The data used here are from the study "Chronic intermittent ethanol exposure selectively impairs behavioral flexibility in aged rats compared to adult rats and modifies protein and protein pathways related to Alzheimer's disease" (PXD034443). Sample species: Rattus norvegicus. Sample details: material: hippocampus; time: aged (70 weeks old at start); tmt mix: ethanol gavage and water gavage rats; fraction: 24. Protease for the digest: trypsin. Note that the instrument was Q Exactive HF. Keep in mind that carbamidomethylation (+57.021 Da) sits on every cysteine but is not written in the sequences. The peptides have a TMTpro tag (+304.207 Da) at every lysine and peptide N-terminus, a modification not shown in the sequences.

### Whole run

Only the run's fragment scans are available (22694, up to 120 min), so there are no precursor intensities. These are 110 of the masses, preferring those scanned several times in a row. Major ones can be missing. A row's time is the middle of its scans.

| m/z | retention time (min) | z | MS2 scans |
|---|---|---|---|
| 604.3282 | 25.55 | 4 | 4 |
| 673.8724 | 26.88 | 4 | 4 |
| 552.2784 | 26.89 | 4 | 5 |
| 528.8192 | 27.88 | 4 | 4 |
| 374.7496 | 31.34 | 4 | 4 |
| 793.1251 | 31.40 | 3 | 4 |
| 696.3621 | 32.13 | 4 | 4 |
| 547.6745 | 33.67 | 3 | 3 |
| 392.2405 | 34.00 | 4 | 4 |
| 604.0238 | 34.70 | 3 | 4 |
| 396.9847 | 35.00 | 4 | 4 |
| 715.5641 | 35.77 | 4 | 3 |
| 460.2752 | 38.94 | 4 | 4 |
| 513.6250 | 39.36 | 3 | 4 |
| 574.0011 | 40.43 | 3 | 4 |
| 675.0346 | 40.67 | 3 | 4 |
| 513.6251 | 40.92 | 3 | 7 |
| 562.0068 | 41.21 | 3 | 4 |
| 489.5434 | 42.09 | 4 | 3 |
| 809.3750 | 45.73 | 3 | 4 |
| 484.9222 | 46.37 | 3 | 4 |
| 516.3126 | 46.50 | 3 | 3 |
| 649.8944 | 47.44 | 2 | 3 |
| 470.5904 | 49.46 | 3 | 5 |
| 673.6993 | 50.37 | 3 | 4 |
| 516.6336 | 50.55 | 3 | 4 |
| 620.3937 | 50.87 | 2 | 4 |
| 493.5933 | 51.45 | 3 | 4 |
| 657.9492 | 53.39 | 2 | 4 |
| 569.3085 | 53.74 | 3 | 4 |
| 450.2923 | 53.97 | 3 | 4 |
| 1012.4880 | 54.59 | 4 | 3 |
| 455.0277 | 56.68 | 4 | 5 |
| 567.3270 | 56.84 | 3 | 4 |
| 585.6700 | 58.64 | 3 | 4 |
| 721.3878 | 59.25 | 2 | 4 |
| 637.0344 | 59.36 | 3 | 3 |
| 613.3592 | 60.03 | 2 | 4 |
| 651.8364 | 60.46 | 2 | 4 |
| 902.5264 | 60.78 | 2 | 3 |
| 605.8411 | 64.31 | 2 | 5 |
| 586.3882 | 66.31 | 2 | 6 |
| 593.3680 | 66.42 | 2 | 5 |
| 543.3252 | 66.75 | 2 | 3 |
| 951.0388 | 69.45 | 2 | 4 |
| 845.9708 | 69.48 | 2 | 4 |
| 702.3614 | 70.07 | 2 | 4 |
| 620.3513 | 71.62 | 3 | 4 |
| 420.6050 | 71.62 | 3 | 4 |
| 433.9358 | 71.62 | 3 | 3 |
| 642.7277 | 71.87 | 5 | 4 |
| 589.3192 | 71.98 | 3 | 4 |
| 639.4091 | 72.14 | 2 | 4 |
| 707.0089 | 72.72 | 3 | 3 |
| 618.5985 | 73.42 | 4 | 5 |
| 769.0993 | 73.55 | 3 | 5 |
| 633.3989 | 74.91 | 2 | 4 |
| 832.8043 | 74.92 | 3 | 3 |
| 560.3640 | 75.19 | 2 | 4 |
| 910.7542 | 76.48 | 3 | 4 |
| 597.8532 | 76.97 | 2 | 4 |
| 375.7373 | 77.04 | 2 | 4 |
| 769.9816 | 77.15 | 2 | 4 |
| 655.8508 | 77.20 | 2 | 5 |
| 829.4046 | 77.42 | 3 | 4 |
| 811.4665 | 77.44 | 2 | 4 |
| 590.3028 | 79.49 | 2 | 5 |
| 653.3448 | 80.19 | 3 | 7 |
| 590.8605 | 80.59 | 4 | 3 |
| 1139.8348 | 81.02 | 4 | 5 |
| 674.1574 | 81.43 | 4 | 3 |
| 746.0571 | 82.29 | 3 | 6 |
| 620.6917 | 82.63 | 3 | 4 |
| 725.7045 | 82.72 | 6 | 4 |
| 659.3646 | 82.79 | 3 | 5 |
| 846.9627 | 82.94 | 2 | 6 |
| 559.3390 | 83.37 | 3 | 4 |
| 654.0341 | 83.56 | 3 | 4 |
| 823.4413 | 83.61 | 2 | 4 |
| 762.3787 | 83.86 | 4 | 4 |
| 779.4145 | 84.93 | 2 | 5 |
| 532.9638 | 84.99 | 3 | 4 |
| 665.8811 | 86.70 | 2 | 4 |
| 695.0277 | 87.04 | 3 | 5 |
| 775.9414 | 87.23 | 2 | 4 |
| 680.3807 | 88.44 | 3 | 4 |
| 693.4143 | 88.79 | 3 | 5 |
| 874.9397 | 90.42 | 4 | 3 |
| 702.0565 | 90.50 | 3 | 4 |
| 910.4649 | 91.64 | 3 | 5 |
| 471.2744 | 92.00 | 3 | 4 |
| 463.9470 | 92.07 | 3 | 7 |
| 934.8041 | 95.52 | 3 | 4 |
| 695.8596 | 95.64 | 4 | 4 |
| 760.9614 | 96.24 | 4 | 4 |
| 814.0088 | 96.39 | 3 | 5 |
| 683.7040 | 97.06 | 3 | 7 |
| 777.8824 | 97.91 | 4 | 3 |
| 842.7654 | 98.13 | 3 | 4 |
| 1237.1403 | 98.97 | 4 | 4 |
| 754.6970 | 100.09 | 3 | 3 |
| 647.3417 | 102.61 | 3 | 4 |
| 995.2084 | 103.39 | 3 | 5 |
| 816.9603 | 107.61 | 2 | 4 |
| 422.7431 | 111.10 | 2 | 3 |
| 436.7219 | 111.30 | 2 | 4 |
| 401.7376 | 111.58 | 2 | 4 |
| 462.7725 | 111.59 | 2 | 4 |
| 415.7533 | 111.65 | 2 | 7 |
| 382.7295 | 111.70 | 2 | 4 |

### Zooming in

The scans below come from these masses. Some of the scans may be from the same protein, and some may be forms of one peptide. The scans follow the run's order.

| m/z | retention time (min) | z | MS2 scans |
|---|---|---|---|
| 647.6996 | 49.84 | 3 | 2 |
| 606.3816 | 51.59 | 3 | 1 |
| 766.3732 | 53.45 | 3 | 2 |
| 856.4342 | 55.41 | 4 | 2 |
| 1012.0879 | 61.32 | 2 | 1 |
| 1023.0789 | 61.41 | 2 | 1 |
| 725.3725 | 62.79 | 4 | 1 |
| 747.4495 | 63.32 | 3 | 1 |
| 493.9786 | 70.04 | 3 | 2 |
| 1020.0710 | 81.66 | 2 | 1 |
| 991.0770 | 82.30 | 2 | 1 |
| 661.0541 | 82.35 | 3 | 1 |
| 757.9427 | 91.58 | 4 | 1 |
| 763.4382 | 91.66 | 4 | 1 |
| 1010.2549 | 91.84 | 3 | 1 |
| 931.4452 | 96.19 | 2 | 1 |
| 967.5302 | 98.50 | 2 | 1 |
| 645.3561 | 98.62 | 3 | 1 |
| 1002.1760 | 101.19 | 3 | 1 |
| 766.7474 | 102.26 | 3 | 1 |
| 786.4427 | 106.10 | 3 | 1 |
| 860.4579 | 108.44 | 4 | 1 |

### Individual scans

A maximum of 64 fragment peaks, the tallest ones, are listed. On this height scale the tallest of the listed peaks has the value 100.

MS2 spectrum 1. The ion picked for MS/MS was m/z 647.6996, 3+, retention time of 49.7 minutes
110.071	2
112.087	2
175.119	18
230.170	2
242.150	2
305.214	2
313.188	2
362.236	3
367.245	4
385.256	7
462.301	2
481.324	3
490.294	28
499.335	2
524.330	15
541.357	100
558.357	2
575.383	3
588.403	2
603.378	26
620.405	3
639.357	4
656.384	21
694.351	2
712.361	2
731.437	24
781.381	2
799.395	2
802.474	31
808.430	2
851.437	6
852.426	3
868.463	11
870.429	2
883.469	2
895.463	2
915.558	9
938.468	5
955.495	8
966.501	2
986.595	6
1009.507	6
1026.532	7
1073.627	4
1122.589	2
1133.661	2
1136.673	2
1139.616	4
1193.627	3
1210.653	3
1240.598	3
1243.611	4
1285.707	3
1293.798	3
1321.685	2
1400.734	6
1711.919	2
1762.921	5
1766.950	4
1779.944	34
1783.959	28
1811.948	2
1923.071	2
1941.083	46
Rank 1: GQIQALASPDDPIRR
How sure: 99%
Also possible: none in contention
Protein: T-complex 11 like 1 (Tcp11l1, A0A8I5ZPS2)
Matched peaks: 112.087 is imm. R-NH3 | 175.119 is y1 | 242.150 is QI internal | 305.214 is tag ion | 313.188 is IQA internal | 362.236 is b1 | 367.245 is PIR internal | 462.301 is a2 | 490.294 is b2 | 524.330 is y4-NH3 | 541.357 is y4 | 575.383 is a3 | 603.378 is b3 | 639.357 is y5-NH3 | 656.384 is y5 | 694.351 is PDDPIR internal | 731.437 is b4 | 802.474 is b5 | 851.437 is y7-NH3 | 868.463 is y7 | 915.558 is b6 | 938.468 is y8-NH3 | 955.495 is y8 | 986.595 is b7 | 1009.507 is y9-NH3 | 1026.532 is y9 | 1073.627 is b8 | 1122.589 is y10-NH3 | 1139.616 is y10 | 1193.627 is y11-NH3 | 1210.653 is y11 | 1285.707 is b10 | 1321.685 is y12-NH3 | 1400.734 is b11 | 1941.083 is precursor

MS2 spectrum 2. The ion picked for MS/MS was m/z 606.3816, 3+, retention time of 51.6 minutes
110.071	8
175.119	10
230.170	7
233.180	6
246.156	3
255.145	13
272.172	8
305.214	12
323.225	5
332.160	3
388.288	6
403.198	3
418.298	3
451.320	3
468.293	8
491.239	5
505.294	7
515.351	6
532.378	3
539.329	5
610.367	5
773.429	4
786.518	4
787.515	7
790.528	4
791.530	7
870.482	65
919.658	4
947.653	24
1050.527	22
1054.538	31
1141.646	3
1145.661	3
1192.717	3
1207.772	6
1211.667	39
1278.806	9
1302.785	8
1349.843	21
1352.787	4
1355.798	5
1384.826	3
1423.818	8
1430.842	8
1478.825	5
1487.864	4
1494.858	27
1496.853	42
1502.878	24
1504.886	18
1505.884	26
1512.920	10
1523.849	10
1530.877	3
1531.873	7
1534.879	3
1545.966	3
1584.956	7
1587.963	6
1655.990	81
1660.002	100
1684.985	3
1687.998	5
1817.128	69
Rank 1: PLKPYAAPVPR
How sure: 99%
Also possible: none in contention
Protein: Misshapen-like kinase 1 (Mink1, F1LP90)
Matched peaks: 175.119 is y1 | 255.145 is y2-NH3 | 272.172 is y2 | 305.214 is tag ion | 332.160 is PYA internal | 403.198 is PYAA internal | 468.293 is y4 | 515.351 is b2 | 539.329 is y5 | 610.367 is y6 | 773.429 is y7 | 870.482 is y8 | 919.658 is a3 | 947.653 is b3 | 1207.772 is b5 | 1278.806 is b6 | 1302.785 is y9 | 1349.843 is b7 | 1545.966 is b9 | 1817.128 is precursor

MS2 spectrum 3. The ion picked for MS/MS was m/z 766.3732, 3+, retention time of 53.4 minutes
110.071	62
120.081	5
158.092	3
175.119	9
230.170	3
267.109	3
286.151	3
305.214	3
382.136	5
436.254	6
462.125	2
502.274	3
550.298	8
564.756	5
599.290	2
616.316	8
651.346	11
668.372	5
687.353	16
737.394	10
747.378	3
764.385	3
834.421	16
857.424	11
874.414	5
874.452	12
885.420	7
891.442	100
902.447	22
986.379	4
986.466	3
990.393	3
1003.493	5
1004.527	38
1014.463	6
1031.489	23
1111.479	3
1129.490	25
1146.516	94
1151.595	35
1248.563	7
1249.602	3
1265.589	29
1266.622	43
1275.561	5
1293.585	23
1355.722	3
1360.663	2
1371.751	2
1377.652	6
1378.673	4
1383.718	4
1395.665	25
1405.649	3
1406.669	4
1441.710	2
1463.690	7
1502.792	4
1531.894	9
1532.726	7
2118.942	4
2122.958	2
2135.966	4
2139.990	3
Rank 1: MNTNHEDFIGFANAQQR
How sure: 99%
Also possible: none in contention
Protein: Dynamin-1 (Dnm1, P21575)
Matched peaks: 110.071 is imm. H | 120.081 is imm. F | 158.092 is y1-NH3 | 175.119 is y1 | 267.109 is HE internal | 286.151 is y2-NH3 | 305.214 is tag ion | 382.136 is HED internal | 436.254 is b1 | 502.274 is y4 | 550.298 is b2 | 564.756 is b7-H2O^2+ | 599.290 is y5-NH3 | 616.316 is y5 | 651.346 is b3 | 687.353 is y6 | 747.378 is b4-H2O | 834.421 is y7 | 874.414 is y15^2+ | 874.452 is a5 | 885.420 is b5-NH3 | 891.442 is y8 | 902.447 is b5 | 1003.493 is a6 | 1004.527 is y9 | 1014.463 is b6-NH3 | 1031.489 is b6 | 1129.490 is b7-NH3 | 1146.516 is b7 | 1151.595 is y10 | 1249.602 is y11-NH3 | 1265.589 is a8 | 1266.622 is y11 | 1293.585 is b8 | 1377.652 is y12-H2O | 1378.673 is a9 | 1395.665 is y12 | 1406.669 is b9 | 1463.690 is b10 | 1532.726 is y13

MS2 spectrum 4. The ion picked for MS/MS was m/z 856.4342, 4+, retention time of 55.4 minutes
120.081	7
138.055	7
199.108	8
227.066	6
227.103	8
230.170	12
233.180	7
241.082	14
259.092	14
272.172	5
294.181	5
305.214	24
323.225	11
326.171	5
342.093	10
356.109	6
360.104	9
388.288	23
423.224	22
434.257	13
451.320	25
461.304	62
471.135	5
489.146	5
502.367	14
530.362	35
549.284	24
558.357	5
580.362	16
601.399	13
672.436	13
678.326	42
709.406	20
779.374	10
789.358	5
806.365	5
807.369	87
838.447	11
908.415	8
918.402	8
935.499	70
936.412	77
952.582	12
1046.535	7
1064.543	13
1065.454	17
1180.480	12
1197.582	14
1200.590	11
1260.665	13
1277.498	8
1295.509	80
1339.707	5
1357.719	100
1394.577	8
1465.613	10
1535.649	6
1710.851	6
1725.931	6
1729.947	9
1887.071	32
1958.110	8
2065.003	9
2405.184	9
Rank 1: EDEEEEDDVAAPKPPVEPEEEK
How sure: 99%
Also possible: none in contention
Protein: Cytoplasmic dynein 1 intermediate chain 2 (Dync1i2, Q62871)
Matched peaks: 199.108 is EP-CO internal | 227.103 is EP internal | 241.082 is EE-H2O internal | 259.092 is EE internal | 294.181 is PPV internal | 305.214 is tag ion | 326.171 is PVE internal | 342.093 is EDD-H2O internal | 360.104 is EDD internal | 423.224 is PPVE internal | 434.257 is b1 | 451.320 is y1 | 489.146 is EEDD internal | 502.367 is PK-CO internal | 530.362 is PK internal | 549.284 is b2 | 580.362 is y2 | 601.399 is APK internal | 672.436 is AAPK internal | 678.326 is b3 | 709.406 is y3 | 779.374 is a4 | 789.358 is b4-H2O | 807.369 is b4 | 838.447 is y4 | 908.415 is a5 | 918.402 is b5-H2O | 935.499 is y5 | 936.412 is b5 | 952.582 is PKPPVE internal | 1046.535 is y6-H2O | 1064.543 is y6 | 1065.454 is b6 | 1180.480 is b7 | 1260.665 is y8 | 1277.498 is b8-H2O | 1295.509 is b8 | 1339.707 is y9-H2O | 1357.719 is y9 | 1394.577 is b9 | 1465.613 is b10 | 1887.071 is y11 | 1958.110 is y12

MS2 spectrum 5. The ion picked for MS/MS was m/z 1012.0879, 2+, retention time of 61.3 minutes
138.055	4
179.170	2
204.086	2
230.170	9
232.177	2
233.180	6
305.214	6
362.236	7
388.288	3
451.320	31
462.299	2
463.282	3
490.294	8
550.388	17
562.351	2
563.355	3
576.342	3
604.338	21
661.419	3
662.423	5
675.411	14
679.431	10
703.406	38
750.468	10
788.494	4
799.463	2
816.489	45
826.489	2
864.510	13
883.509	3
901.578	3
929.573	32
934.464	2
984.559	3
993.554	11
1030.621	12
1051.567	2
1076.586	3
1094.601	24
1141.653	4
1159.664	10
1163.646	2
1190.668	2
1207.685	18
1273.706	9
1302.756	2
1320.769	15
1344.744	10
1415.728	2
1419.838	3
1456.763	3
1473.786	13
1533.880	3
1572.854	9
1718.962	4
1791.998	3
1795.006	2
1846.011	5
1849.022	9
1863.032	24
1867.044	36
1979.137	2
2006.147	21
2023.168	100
Rank 1: GQNVLLTENAEVK
How sure: 99%
Also possible: none in contention
Protein: Misshapen-like kinase 1 (Mink1, F1LP90)
Matched peaks: 305.214 is tag ion | 362.236 is b1 | 451.320 is y1 | 462.299 is a2 | 490.294 is b2 | 550.388 is y2 | 576.342 is a3 | 604.338 is b3 | 661.419 is y3-H2O | 675.411 is a4 | 679.431 is y3 | 703.406 is b4 | 750.468 is y4 | 788.494 is a5 | 799.463 is b5-NH3 | 816.489 is b5 | 864.510 is y5 | 901.578 is a6 | 929.573 is b6 | 993.554 is y6 | 1030.621 is b7 | 1076.586 is y7-H2O | 1094.601 is y7 | 1141.653 is b8-H2O | 1159.664 is b8 | 1190.668 is y8-NH3 | 1207.685 is y8 | 1273.706 is b9 | 1302.756 is y9-H2O | 1320.769 is y9 | 1344.744 is b10 | 1419.838 is y10 | 1456.763 is b11-NH3 | 1473.786 is b11 | 1533.880 is y11 | 1572.854 is b12 | 2023.168 is precursor

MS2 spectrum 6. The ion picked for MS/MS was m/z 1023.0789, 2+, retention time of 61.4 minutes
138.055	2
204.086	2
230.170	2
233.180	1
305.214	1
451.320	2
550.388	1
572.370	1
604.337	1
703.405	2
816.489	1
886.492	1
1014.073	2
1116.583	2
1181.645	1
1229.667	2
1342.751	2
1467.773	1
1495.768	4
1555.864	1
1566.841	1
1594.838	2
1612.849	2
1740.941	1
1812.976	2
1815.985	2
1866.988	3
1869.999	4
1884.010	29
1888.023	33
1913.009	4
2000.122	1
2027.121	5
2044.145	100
Rank 1: GQNVLLTENAEVK and a sodium ion in place of a proton (+21.982 Da), position not fixed by the fragments
How sure: 40%
Also possible: none in contention
Protein: Misshapen-like kinase 1 (Mink1, F1LP90), if the peptide is right
Matched peaks: 305.214 is tag ion | 451.320 is y1 | 550.388 is y2 | 604.337 is b3 | 703.405 is b4 | 816.489 is b5 | 1014.073 is precursor-H2O^2+ | 1116.583 is y7 | 1181.645 is b8 | 1229.667 is y8 | 1342.751 is y9 | 1467.773 is a11 | 1495.768 is b11 | 1555.864 is y11 | 1566.841 is a12 | 1594.838 is b12

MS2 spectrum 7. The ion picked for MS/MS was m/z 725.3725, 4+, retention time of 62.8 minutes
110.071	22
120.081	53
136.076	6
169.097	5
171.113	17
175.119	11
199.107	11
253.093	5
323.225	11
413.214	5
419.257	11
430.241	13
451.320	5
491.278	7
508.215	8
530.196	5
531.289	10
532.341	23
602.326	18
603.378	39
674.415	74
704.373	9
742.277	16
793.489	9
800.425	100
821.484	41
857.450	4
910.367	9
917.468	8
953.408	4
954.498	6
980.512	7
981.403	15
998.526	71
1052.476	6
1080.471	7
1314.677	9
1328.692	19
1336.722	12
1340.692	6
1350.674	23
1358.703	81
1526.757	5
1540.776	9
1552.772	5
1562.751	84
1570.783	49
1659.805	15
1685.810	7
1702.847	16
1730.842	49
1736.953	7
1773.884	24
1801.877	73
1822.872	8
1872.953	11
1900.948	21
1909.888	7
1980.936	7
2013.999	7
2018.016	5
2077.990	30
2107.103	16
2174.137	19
Rank 1: NLAAFPASHDPDPAAVPTPTATPSAR plus a sodium ion in place of a proton (+21.982 Da), site not determined
How sure: 90%
Also possible: none in contention
Protein: Misshapen-like kinase 1 (Mink1, F1LP90)
Matched peaks: 110.071 is imm. H | 120.081 is imm. F | 169.097 is PA internal | 171.113 is AV internal | 175.119 is y1 | 199.107 is PT internal | 253.093 is HD internal | 413.214 is y4-NH3 | 419.257 is b1 | 430.241 is y4 | 508.215 is PASHD internal | 531.289 is y5 | 532.341 is b2 | 602.326 is y6 | 603.378 is b3 | 674.415 is b4 | 704.373 is b11-H2O^2+ | 793.489 is a5 | 800.425 is y8 | 821.484 is b5 | 980.512 is y10-H2O | 998.526 is y10 | 1328.692 is b10 | 1336.722 is y14 | 1552.772 is y16-H2O | 1562.751 is b12 | 1570.783 is y16 | 1659.805 is b13 | 1685.810 is y17 | 1702.847 is a14 | 1730.842 is b14 | 1773.884 is a15 | 1801.877 is b15 | 1822.872 is y18 | 1872.953 is a16 | 1900.948 is b16 | 1909.888 is y19 | 1980.936 is y20 | 2077.990 is y21

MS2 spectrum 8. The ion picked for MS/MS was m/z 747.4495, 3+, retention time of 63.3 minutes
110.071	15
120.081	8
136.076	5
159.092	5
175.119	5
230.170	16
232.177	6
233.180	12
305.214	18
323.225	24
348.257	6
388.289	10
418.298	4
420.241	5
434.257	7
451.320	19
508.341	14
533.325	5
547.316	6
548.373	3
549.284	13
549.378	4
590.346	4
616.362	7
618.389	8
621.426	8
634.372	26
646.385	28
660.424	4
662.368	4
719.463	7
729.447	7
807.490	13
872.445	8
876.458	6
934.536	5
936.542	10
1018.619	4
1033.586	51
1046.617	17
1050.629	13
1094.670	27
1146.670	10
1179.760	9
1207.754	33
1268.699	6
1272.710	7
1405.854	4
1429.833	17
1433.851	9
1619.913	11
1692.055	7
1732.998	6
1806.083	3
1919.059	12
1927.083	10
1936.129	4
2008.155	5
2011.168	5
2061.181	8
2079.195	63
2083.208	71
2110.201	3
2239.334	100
Rank 1: EDLKLPEGELGK
How sure: 99%
Also possible: none in contention
Protein: Eukaryotic translation initiation factor 5A (Eif5a2, G3V7J7)
Matched peaks: 305.214 is tag ion | 434.257 is b1 | 451.320 is y1 | 508.341 is y2 | 549.284 is b2 | 621.426 is y3 | 634.372 is a3 | 662.368 is b3 | 807.490 is y5 | 1033.586 is y7 | 1094.670 is b4 | 1146.670 is y8 | 1179.760 is a5 | 1207.754 is b5 | 1405.854 is a7 | 1433.851 is b7 | 1619.913 is b9 | 1692.055 is y10 | 1732.998 is b10

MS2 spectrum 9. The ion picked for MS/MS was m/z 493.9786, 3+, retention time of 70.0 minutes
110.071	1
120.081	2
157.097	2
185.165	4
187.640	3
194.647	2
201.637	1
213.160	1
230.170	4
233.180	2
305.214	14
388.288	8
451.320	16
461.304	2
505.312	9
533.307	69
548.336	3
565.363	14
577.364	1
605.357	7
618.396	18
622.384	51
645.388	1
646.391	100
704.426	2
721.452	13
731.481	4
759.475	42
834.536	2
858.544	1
Rank 1: PMILVGNK
How sure: 99%
Also possible: none in contention
Protein: Ras-related protein Rap-1A (Rap1a, P62836) (or a close relative)
Matched peaks: 157.097 is VG internal | 185.165 is LV-CO internal | 213.160 is LV internal | 305.214 is tag ion | 451.320 is y1 | 505.312 is a2 | 533.307 is b2 | 548.336 is y2-NH3 | 565.363 is y2 | 605.357 is y3-NH3 | 618.396 is a3 | 622.384 is y3 | 646.391 is b3 | 704.426 is y4-NH3 | 721.452 is y4 | 731.481 is a4 | 759.475 is b4 | 834.536 is y5 | 858.544 is b5

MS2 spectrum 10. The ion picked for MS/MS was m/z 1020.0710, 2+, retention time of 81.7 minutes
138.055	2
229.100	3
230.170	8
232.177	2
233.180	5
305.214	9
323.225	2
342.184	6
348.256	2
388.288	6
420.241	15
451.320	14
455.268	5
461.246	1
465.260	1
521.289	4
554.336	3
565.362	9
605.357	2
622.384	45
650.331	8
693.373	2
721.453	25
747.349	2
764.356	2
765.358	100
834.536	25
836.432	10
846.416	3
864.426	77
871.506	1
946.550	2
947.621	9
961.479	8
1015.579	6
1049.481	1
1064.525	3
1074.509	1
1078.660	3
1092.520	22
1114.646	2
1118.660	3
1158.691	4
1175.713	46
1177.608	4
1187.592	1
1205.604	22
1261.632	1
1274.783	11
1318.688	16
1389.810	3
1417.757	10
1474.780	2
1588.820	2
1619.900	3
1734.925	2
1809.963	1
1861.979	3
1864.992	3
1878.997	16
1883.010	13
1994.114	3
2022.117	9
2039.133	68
Against scan 9, this peptide measures about 559.21 Da heavier. Recurring here: scan 9's y1, y2, y3, y4 and y5. Moved by the same mass: scan 9's b2 to 1092.520 (b7 here), b3 to 1205.604 (b8 here), b4 to 1318.688 (b9 here), b5 to 1417.757 (b10 here).
Rank 1: DTEDVPMILVGNK
How sure: 99%
Also possible: none in contention
Protein: Ras-related protein Rap-1A (Rap1a, P62836)
Matched peaks: 229.100 is PM internal | 305.214 is tag ion | 342.184 is PMI internal | 420.241 is b1 | 451.320 is y1 | 455.268 is PMIL internal | 521.289 is b2 | 554.336 is PMILV internal | 565.362 is y2 | 605.357 is y3-NH3 | 622.384 is y3 | 650.331 is b3 | 721.453 is y4 | 747.349 is b4-H2O | 765.358 is b4 | 834.536 is y5 | 836.432 is a5 | 846.416 is b5-H2O | 864.426 is b5 | 947.621 is y6 | 961.479 is b6 | 1064.525 is a7 | 1074.509 is b7-H2O | 1078.660 is y7 | 1092.520 is b7 | 1158.691 is y8-NH3 | 1175.713 is y8 | 1177.608 is a8 | 1187.592 is b8-H2O | 1205.604 is b8 | 1274.783 is y9 | 1318.688 is b9 | 1389.810 is y10 | 1417.757 is b10 | 1474.780 is b11 | 1588.820 is b12 | 1619.900 is y12 | 2039.133 is precursor

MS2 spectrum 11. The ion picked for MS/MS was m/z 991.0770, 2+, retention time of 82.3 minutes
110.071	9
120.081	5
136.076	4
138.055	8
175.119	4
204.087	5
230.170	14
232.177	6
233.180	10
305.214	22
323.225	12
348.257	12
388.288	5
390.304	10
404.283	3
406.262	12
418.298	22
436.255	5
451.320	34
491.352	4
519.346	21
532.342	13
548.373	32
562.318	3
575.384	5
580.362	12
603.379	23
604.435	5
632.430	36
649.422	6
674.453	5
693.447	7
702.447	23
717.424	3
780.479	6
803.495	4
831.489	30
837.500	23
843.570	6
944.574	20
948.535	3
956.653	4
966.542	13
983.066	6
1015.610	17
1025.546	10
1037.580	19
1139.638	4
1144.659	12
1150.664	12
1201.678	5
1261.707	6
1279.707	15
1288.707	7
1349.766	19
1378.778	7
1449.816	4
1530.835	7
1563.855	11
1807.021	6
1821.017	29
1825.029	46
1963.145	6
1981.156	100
Rank 1: INAVELAEGSLEK
How sure: 99%
Also possible: none in contention
Protein: T-complex 11 like 1 (Tcp11l1, A0A8I5ZPS2)
Matched peaks: 305.214 is tag ion | 390.304 is a1 | 418.298 is b1 | 451.320 is y1 | 532.342 is b2 | 575.384 is a3 | 580.362 is y2 | 603.379 is b3 | 674.453 is a4 | 693.447 is y3 | 702.447 is b4 | 780.479 is y4 | 803.495 is a5 | 831.489 is b5 | 837.500 is y5 | 944.574 is b6 | 948.535 is y6-H2O | 966.542 is y6 | 1015.610 is b7 | 1037.580 is y7 | 1144.659 is b8 | 1150.664 is y8 | 1201.678 is b9 | 1261.707 is y9-H2O | 1279.707 is y9 | 1288.707 is b10 | 1378.778 is y10 | 1449.816 is y11 | 1530.835 is b12 | 1563.855 is y12 | 1981.156 is precursor

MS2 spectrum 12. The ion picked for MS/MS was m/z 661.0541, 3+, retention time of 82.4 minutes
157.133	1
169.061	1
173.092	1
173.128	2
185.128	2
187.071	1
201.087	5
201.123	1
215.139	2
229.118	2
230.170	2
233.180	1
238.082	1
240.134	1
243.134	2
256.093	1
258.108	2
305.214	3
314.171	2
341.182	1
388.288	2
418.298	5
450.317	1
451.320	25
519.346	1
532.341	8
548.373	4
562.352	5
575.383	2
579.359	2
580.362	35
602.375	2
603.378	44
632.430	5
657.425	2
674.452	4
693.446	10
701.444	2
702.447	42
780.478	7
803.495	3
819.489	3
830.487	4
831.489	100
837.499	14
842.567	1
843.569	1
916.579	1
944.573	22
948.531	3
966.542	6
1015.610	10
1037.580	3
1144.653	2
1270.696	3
The same neutral mass as scan 11, at another charge and at about the same time. The peaks in common include that scan's b8, y1, y2, y3, y4, y5, y6 and y7.
Rank 1: INAVELAEGSLEK
How sure: 99%
Also possible: none in contention
Protein: T-complex 11 like 1 (Tcp11l1, A0A8I5ZPS2)
Matched peaks: 157.133 is LA-CO internal | 169.061 is EG-H2O internal | 173.092 is AE-CO internal | 173.128 is SL-CO internal | 185.128 is LA internal | 187.071 is EG internal | 201.087 is AE internal | 201.123 is SL internal | 215.139 is EL-CO internal | 229.118 is VE internal | 243.134 is EL internal | 258.108 is AEG internal | 305.214 is tag ion | 314.171 is ELA internal | 418.298 is b1 | 451.320 is y1 | 532.341 is b2 | 562.352 is y2-H2O | 575.383 is a3 | 580.362 is y2 | 603.378 is b3 | 674.452 is a4 | 693.446 is y3 | 702.447 is b4 | 780.478 is y4 | 803.495 is a5 | 819.489 is y5-H2O | 831.489 is b5 | 837.499 is y5 | 916.579 is a6 | 944.573 is b6 | 948.531 is y6-H2O | 966.542 is y6 | 1015.610 is b7 | 1037.580 is y7 | 1144.653 is b8 | 1270.696 is b10-H2O

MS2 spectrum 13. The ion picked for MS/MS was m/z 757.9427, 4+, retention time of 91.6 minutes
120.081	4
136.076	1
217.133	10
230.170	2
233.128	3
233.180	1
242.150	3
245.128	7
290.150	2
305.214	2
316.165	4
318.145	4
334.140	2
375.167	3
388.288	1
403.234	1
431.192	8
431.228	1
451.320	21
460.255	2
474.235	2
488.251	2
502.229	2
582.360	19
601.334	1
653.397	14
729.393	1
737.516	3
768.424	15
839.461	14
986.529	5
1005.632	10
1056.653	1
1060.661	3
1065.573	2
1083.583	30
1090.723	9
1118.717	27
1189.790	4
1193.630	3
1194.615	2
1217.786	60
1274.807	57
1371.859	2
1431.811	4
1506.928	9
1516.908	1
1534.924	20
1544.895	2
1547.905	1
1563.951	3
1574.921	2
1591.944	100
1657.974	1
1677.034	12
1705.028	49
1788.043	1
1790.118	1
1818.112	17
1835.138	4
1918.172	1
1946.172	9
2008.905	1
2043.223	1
Rank 1: KGPNIVGPYGILQPFADAMK
How sure: 99%
Also possible: none in contention
Protein: NADH-ubiquinone oxidoreductase chain 1 (Mt-nd1, P03889)
Matched peaks: 120.081 is imm. F | 136.076 is imm. Y | 217.133 is PF-CO internal | 242.150 is LQ internal | 245.128 is PF internal | 305.214 is tag ion | 316.165 is PFA internal | 318.145 is GPY internal | 334.140 is FAD internal | 375.167 is GPYG internal | 431.192 is PFAD internal | 431.228 is PYGI internal | 451.320 is y1 | 502.229 is PFADA internal | 582.360 is y2 | 653.397 is y3 | 737.516 is b1 | 768.424 is y4 | 839.461 is y5 | 986.529 is y6 | 1005.632 is b4 | 1065.573 is y7-H2O | 1083.583 is y7 | 1090.723 is a5 | 1118.717 is b5 | 1189.790 is a6 | 1193.630 is y8-H2O | 1194.615 is y8-NH3 | 1217.786 is b6 | 1274.807 is b7 | 1371.859 is b8 | 1506.928 is a9 | 1516.908 is b9-H2O | 1534.924 is b9 | 1563.951 is a10 | 1574.921 is b10-NH3 | 1591.944 is b10 | 1677.034 is a11 | 1705.028 is b11 | 1790.118 is a12 | 1818.112 is b12 | 1918.172 is a13 | 1946.172 is b13 | 2043.223 is b14

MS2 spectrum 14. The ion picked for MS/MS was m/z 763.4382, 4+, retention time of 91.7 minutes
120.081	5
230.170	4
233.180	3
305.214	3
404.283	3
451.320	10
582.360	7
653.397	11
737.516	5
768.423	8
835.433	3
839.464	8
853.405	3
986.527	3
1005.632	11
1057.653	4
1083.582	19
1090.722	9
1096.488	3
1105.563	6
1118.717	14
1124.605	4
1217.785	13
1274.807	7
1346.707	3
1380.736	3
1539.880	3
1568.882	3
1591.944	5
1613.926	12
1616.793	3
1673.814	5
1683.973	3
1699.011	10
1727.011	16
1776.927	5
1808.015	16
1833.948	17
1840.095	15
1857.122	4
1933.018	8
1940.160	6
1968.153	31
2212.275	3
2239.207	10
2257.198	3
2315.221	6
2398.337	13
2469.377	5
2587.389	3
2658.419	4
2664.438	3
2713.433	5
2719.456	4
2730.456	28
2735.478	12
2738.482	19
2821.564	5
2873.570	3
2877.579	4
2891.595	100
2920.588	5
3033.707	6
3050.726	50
Rank 1: unassigned

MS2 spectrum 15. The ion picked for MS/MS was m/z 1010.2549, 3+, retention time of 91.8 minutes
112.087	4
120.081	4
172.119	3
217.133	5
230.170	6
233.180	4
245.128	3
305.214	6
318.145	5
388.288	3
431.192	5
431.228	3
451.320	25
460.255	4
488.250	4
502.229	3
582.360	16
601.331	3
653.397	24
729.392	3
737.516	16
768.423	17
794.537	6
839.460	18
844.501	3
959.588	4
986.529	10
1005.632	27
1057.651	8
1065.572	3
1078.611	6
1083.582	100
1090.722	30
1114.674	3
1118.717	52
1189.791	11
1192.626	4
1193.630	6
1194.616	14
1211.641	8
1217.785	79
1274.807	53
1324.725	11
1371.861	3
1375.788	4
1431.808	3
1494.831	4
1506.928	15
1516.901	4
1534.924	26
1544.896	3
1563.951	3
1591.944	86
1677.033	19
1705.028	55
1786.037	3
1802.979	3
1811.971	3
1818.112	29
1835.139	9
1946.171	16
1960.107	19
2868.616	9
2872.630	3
The same neutral mass as scan 13, at another charge and at about the same time. Recurring here: that scan's b13, y1, y2, y3, y4, y5, y6 and y7.
Rank 1: KGPNIVGPYGILQPFADAMK
How sure: 99%
Also possible: none in contention
Protein: NADH-ubiquinone oxidoreductase chain 1 (Mt-nd1, P03889)
Matched peaks: 120.081 is imm. F | 217.133 is PF-CO internal | 245.128 is PF internal | 305.214 is tag ion | 318.145 is GPY internal | 431.192 is PFAD internal | 431.228 is PYGI internal | 451.320 is y1 | 502.229 is PFADA internal | 582.360 is y2 | 653.397 is y3 | 737.516 is b1 | 768.423 is y4 | 794.537 is b2 | 839.460 is y5 | 844.501 is b11-NH3^2+ | 986.529 is y6 | 1005.632 is b4 | 1065.572 is y7-H2O | 1083.582 is y7 | 1090.722 is a5 | 1118.717 is b5 | 1189.791 is a6 | 1193.630 is y8-H2O | 1194.616 is y8-NH3 | 1211.641 is y8 | 1217.785 is b6 | 1274.807 is b7 | 1324.725 is y9 | 1371.861 is b8 | 1494.831 is y11 | 1506.928 is a9 | 1516.901 is b9-H2O | 1534.924 is b9 | 1563.951 is a10 | 1591.944 is b10 | 1677.033 is a11 | 1705.028 is b11 | 1811.971 is y14 | 1818.112 is b12 | 1946.171 is b13

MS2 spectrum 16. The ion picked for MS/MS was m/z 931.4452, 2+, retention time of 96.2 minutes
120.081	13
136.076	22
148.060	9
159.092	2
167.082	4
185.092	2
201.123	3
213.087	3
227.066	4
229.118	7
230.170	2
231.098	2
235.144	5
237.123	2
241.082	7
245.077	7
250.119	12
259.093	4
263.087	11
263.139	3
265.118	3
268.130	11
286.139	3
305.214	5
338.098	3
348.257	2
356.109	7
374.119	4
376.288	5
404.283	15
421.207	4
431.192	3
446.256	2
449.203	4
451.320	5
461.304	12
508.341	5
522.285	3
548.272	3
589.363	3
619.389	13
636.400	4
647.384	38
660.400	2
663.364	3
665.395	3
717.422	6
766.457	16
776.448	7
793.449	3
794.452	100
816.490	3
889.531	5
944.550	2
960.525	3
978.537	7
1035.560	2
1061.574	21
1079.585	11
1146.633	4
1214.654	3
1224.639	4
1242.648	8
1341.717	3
Rank 1: VGWFPSTYVEEDE
How sure: 99%
Also possible: none in contention
Protein: Vav guanine nucleotide exchange factor 3 (Vav3, F1LWB1)
Matched peaks: 120.081 is imm. F | 136.076 is imm. Y | 148.060 is y1 | 159.092 is imm. W | 167.082 is PS-H2O internal | 185.092 is PS internal | 201.123 is VE-CO internal | 229.118 is VE internal | 231.098 is EE-CO internal | 235.144 is YV-CO internal | 237.123 is TY-CO internal | 241.082 is EE-H2O internal | 245.077 is y2-H2O | 259.093 is EE internal | 263.087 is y2 | 263.139 is YV internal | 265.118 is TY internal | 268.130 is PST-H2O internal | 286.139 is PST internal | 305.214 is tag ion | 374.119 is y3-H2O | 376.288 is a1 | 404.283 is b1 | 449.203 is PSTY internal | 461.304 is b2 | 548.272 is PSTYV internal | 619.389 is a3 | 647.384 is b3 | 766.457 is a4 | 776.448 is b4-H2O | 794.452 is b4 | 960.525 is b6-H2O | 978.537 is b6 | 1061.574 is b7-H2O | 1079.585 is b7 | 1214.654 is a8 | 1224.639 is b8-H2O | 1242.648 is b8 | 1341.717 is b9

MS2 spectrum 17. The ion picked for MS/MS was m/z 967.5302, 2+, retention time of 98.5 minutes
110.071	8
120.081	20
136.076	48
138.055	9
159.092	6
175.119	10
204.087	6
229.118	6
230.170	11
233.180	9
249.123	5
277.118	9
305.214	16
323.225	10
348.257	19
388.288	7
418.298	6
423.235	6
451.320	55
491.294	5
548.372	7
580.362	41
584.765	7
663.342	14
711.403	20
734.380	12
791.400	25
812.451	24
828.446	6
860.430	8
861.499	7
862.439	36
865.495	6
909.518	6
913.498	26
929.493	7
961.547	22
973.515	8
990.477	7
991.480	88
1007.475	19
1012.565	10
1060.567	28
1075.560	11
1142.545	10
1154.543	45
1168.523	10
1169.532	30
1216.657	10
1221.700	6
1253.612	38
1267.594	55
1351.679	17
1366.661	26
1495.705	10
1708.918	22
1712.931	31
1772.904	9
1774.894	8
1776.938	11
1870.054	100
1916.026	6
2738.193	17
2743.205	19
Rank 1: NM(ox)FFIPSGLAIFTR
How sure: 90%
Also possible: none in contention
Protein: Constitutive coactivator of peroxisome proliferator-activated receptor gamma (Fam120b, A0A0G2K8J8)
Matched peaks: 120.081 is imm. F | 175.119 is y1 | 305.214 is tag ion | 423.235 is y3 | 860.430 is b4 | 909.518 is b5-CH4SO | 961.547 is y9 | 973.515 is b5 | 1221.700 is y11

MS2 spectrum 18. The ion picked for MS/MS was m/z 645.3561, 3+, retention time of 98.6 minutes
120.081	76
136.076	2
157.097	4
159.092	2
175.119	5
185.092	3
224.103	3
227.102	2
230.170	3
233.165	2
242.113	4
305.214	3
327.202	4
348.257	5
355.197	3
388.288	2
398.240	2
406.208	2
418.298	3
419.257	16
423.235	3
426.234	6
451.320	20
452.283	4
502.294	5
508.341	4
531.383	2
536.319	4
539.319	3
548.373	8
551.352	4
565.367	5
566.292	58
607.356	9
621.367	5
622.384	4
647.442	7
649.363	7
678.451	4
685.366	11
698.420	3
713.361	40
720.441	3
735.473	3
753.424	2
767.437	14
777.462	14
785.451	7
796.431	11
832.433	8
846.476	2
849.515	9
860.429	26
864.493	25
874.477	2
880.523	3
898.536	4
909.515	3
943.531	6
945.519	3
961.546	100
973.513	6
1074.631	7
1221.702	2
The same neutral mass as scan 17, in a different charge state and at about the same time. The peaks in common include that scan's b4, b5, y1, y3, y9 and y11.
Rank 1: NM(ox)FFIPSGLAIFTR
How sure: 99%
Also possible: none in contention
Protein: Constitutive coactivator of peroxisome proliferator-activated receptor gamma (Fam120b, A0A0G2K8J8)
Matched peaks: 120.081 is imm. F | 157.097 is PS-CO internal | 175.119 is y1 | 185.092 is PS internal | 224.103 is PSG-H2O internal | 242.113 is PSG internal | 305.214 is tag ion | 355.197 is IPSG internal | 406.208 is y3-NH3 | 419.257 is b1 | 423.235 is y3 | 426.234 is PSGLA internal | 502.294 is b2-CH4SO | 536.319 is y4 | 539.319 is PSGLAI internal | 566.292 is b2 | 607.356 is y5 | 649.363 is b3-CH4SO | 685.366 is a3 | 713.361 is b3 | 720.441 is y6 | 777.462 is y7 | 796.431 is b4-CH4SO | 832.433 is a4 | 846.476 is y8-H2O | 860.429 is b4 | 864.493 is y8 | 909.515 is b5-CH4SO | 943.531 is y9-H2O | 945.519 is a5 | 961.546 is y9 | 973.513 is b5 | 1074.631 is y10 | 1221.702 is y11

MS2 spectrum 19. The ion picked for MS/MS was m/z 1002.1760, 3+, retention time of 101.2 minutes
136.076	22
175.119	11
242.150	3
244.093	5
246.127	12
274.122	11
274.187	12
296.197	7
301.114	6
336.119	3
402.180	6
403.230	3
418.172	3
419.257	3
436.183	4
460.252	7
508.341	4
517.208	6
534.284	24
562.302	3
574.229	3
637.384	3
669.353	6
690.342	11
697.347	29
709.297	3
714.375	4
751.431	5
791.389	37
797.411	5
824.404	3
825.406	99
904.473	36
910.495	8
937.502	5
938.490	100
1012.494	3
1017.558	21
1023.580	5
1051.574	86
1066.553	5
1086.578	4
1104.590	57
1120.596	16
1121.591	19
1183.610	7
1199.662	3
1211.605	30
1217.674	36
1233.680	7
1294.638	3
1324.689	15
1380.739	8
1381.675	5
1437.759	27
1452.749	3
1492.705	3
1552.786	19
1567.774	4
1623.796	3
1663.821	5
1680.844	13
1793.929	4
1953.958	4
Rank 1: NDYQLICIQDGYLSLLTETGEVR
How sure: 99%
Also possible: none in contention
Protein: Eukaryotic translation initiation factor 5A (Eif5a2, G3V7J7)
Matched peaks: 136.076 is imm. Y | 175.119 is y1 | 242.150 is QL internal | 244.093 is QD internal | 246.127 is IC-CO internal | 274.122 is IC internal | 274.187 is y2 | 301.114 is QDG internal | 336.119 is DGY internal | 402.180 is CIQ internal | 403.230 is y3 | 419.257 is b1 | 460.252 is y4 | 517.208 is CIQD internal | 534.284 is b2 | 669.353 is a3 | 690.342 is y6 | 697.347 is b3 | 791.389 is y7 | 797.411 is a4 | 825.406 is b4 | 904.473 is y8 | 910.495 is a5 | 938.490 is b5 | 1017.558 is y9 | 1023.580 is a6 | 1051.574 is b6 | 1086.578 is y10-H2O | 1104.590 is y10 | 1183.610 is a7 | 1199.662 is y11-H2O | 1211.605 is b7 | 1217.674 is y11 | 1324.689 is b8 | 1380.739 is y12 | 1437.759 is y13 | 1452.749 is b9 | 1552.786 is y14 | 1567.774 is b10 | 1663.821 is y15-NH3 | 1680.844 is y15 | 1793.929 is y16 | 1953.958 is y17

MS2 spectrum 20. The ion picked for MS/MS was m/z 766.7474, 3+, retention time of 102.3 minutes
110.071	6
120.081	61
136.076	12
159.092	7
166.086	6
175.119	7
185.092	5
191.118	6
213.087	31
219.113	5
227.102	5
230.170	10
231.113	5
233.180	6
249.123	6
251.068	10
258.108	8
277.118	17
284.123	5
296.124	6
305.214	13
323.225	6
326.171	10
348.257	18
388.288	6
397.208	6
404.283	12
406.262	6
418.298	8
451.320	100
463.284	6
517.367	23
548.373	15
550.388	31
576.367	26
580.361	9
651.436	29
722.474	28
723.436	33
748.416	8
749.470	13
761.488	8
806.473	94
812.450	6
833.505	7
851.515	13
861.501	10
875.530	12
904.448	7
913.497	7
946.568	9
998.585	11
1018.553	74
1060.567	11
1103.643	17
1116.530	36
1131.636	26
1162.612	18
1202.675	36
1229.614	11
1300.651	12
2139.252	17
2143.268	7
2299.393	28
Rank 1: TGLFT(ph)PDLAFEATVK
How sure: 99%
Also possible: none in contention
Protein: Dynamin-1 (Dnm1, P21575)
Matched peaks: 120.081 is imm. F | 185.092 is PD-CO internal | 191.118 is AF-CO internal | 213.087 is PD internal | 219.113 is AF internal | 249.123 is FE-CO internal | 277.118 is FE internal | 305.214 is tag ion | 326.171 is PDL internal | 397.208 is PDLA internal | 406.262 is b1 | 451.320 is y1 | 463.284 is b2 | 548.373 is a3 | 550.388 is y2 | 576.367 is b3 | 651.436 is y3 | 722.474 is y4 | 723.436 is b4 | 806.473 is b5-H3PO4 | 833.505 is y5-H2O | 851.515 is y5 | 904.448 is b5 | 998.585 is y6 | 1018.553 is b7-H3PO4 | 1116.530 is b7 | 1131.636 is b8-H3PO4 | 1202.675 is b9-H3PO4 | 1229.614 is b8 | 1300.651 is b9

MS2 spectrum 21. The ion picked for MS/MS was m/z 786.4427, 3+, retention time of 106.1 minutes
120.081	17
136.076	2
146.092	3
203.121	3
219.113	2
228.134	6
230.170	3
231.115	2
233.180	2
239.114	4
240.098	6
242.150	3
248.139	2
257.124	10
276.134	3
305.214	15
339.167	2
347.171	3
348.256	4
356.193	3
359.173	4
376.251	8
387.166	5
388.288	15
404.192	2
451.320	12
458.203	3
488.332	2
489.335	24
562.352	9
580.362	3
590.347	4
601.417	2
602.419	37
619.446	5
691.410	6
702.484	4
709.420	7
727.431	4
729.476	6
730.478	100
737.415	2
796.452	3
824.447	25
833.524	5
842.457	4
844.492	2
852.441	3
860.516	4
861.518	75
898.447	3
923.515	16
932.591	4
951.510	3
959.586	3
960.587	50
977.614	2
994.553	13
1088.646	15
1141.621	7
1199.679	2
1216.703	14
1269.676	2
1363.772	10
Rank 1: unidentified

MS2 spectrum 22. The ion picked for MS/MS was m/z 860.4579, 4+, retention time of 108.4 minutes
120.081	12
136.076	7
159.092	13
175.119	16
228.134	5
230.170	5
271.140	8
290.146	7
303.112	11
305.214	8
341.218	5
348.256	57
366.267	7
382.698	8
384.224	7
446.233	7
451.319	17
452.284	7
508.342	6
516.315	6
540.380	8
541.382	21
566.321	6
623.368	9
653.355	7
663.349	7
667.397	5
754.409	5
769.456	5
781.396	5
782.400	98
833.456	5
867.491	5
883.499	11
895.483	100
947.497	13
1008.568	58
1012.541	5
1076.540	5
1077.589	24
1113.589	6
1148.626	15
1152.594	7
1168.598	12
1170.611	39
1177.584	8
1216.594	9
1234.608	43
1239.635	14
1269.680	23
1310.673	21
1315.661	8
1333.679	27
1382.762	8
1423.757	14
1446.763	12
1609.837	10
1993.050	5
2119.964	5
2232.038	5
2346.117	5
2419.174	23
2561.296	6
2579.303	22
Rank 1: FNSEILCAALWGVNLLVGTENGLM(ox)LLDR
How sure: 99%
Also possible: none in contention
Protein: Misshapen-like kinase 1 (Mink1, F1LP90)
Matched peaks: 120.081 is imm. F | 159.092 is imm. W | 175.119 is y1 | 228.134 is NL internal | 271.140 is GVN internal | 290.146 is y2 | 303.112 is CAA internal | 305.214 is tag ion | 341.218 is NLL internal | 384.224 is GVNL internal | 452.284 is b1 | 516.315 is y4 | 566.321 is b2 | 653.355 is b3 | 663.349 is y5 | 754.409 is a4 | 769.456 is y7-CH4SO | 782.400 is b4 | 833.456 is y7 | 867.491 is a5 | 883.499 is y8-CH4SO | 895.483 is b5 | 947.497 is y8 | 1008.568 is b6 | 1012.541 is y9-CH4SO | 1076.540 is y9 | 1113.589 is y10-CH4SO | 1168.598 is b7 | 1170.611 is y11-CH4SO | 1177.584 is y10 | 1216.594 is y11-H2O | 1234.608 is y11 | 1239.635 is b8 | 1269.680 is y12-CH4SO | 1310.673 is b9 | 1315.661 is y12-H2O | 1333.679 is y12 | 1382.762 is y13-CH4SO | 1423.757 is b10 | 1446.763 is y13 | 1609.837 is b11 | 1993.050 is b15

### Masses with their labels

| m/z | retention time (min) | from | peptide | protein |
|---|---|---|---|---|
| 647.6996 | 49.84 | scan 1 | GQIQALASPDDPIRR | Tcp11l1 |
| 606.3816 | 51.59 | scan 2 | PLKPYAAPVPR | Mink1 |
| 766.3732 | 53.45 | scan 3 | MNTNHEDFIGFANAQQR | Dnm1 |
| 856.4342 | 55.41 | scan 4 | EDEEEEDDVAAPKPPVEPEEEK | Dync1i2 |
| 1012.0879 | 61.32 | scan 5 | GQNVLLTENAEVK | Mink1 |
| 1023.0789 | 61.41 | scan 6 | GQNVLLTENAEVK with a sodium ion in place of a proton (+21.982 Da); the site is not settled (only a guess) | Mink1, if the peptide is right |
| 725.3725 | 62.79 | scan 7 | NLAAFPASHDPDPAAVPTPTATPSAR + a sodium ion in place of a proton (+21.982 Da) (site open) | Mink1 |
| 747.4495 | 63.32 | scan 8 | EDLKLPEGELGK | Eif5a2 |
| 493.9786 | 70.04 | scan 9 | PMILVGNK | Rap1a (or a close relative) |
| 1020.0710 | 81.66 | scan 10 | DTEDVPMILVGNK | Rap1a |
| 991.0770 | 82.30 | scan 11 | INAVELAEGSLEK | Tcp11l1 |
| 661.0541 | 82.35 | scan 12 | INAVELAEGSLEK | Tcp11l1 |
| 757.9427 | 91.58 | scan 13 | KGPNIVGPYGILQPFADAMK | Mt-nd1 |
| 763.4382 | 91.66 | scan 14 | unknown | - |
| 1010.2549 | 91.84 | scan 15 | KGPNIVGPYGILQPFADAMK | Mt-nd1 |
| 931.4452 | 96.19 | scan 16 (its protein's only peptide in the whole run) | VGWFPSTYVEEDE | Vav3 (rests on one peptide) |
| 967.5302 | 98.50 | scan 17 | NM(ox)FFIPSGLAIFTR | Fam120b |
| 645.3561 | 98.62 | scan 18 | NM(ox)FFIPSGLAIFTR | Fam120b |
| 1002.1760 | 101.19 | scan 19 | NDYQLICIQDGYLSLLTETGEVR | Eif5a2 |
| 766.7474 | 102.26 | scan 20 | TGLFT(ph)PDLAFEATVK | Dnm1 |
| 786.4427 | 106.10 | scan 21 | unknown | - |
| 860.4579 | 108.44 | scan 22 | FNSEILCAALWGVNLLVGTENGLM(ox)LLDR | Mink1 |

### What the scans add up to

- Scans 1, 11 and 12: 2 peptides of T-complex 11 like 1 (Tcp11l1, A0A8I5ZPS2). These scans cover residues 90-102 and 426-440 of its 548 residues.
- Scans 2, 5, 7 and 22: 4 peptides of Misshapen-like kinase 1 (Mink1, F1LP90). These scans cover residues 156-168, 589-599, 610-635 and 1022-1049 of its 1336 residues. Scan 6 may belong here too.
- Scans 3 and 20: 2 peptides of Dynamin-1 (Dnm1, P21575). These scans cover residues 400-414 and 486-502 of its 864 residues.
- Scans 8 and 19: 2 peptides of Eukaryotic translation initiation factor 5A (Eif5a2, G3V7J7). These scans cover residues 87-121 of its 153 residues.
- Scans 9 and 10: 2 peptides of Ras-related protein Rap-1A (Rap1a, P62836). These scans cover residues 105-117 of its 184 residues. 1 of the peptides could also come from a close relative.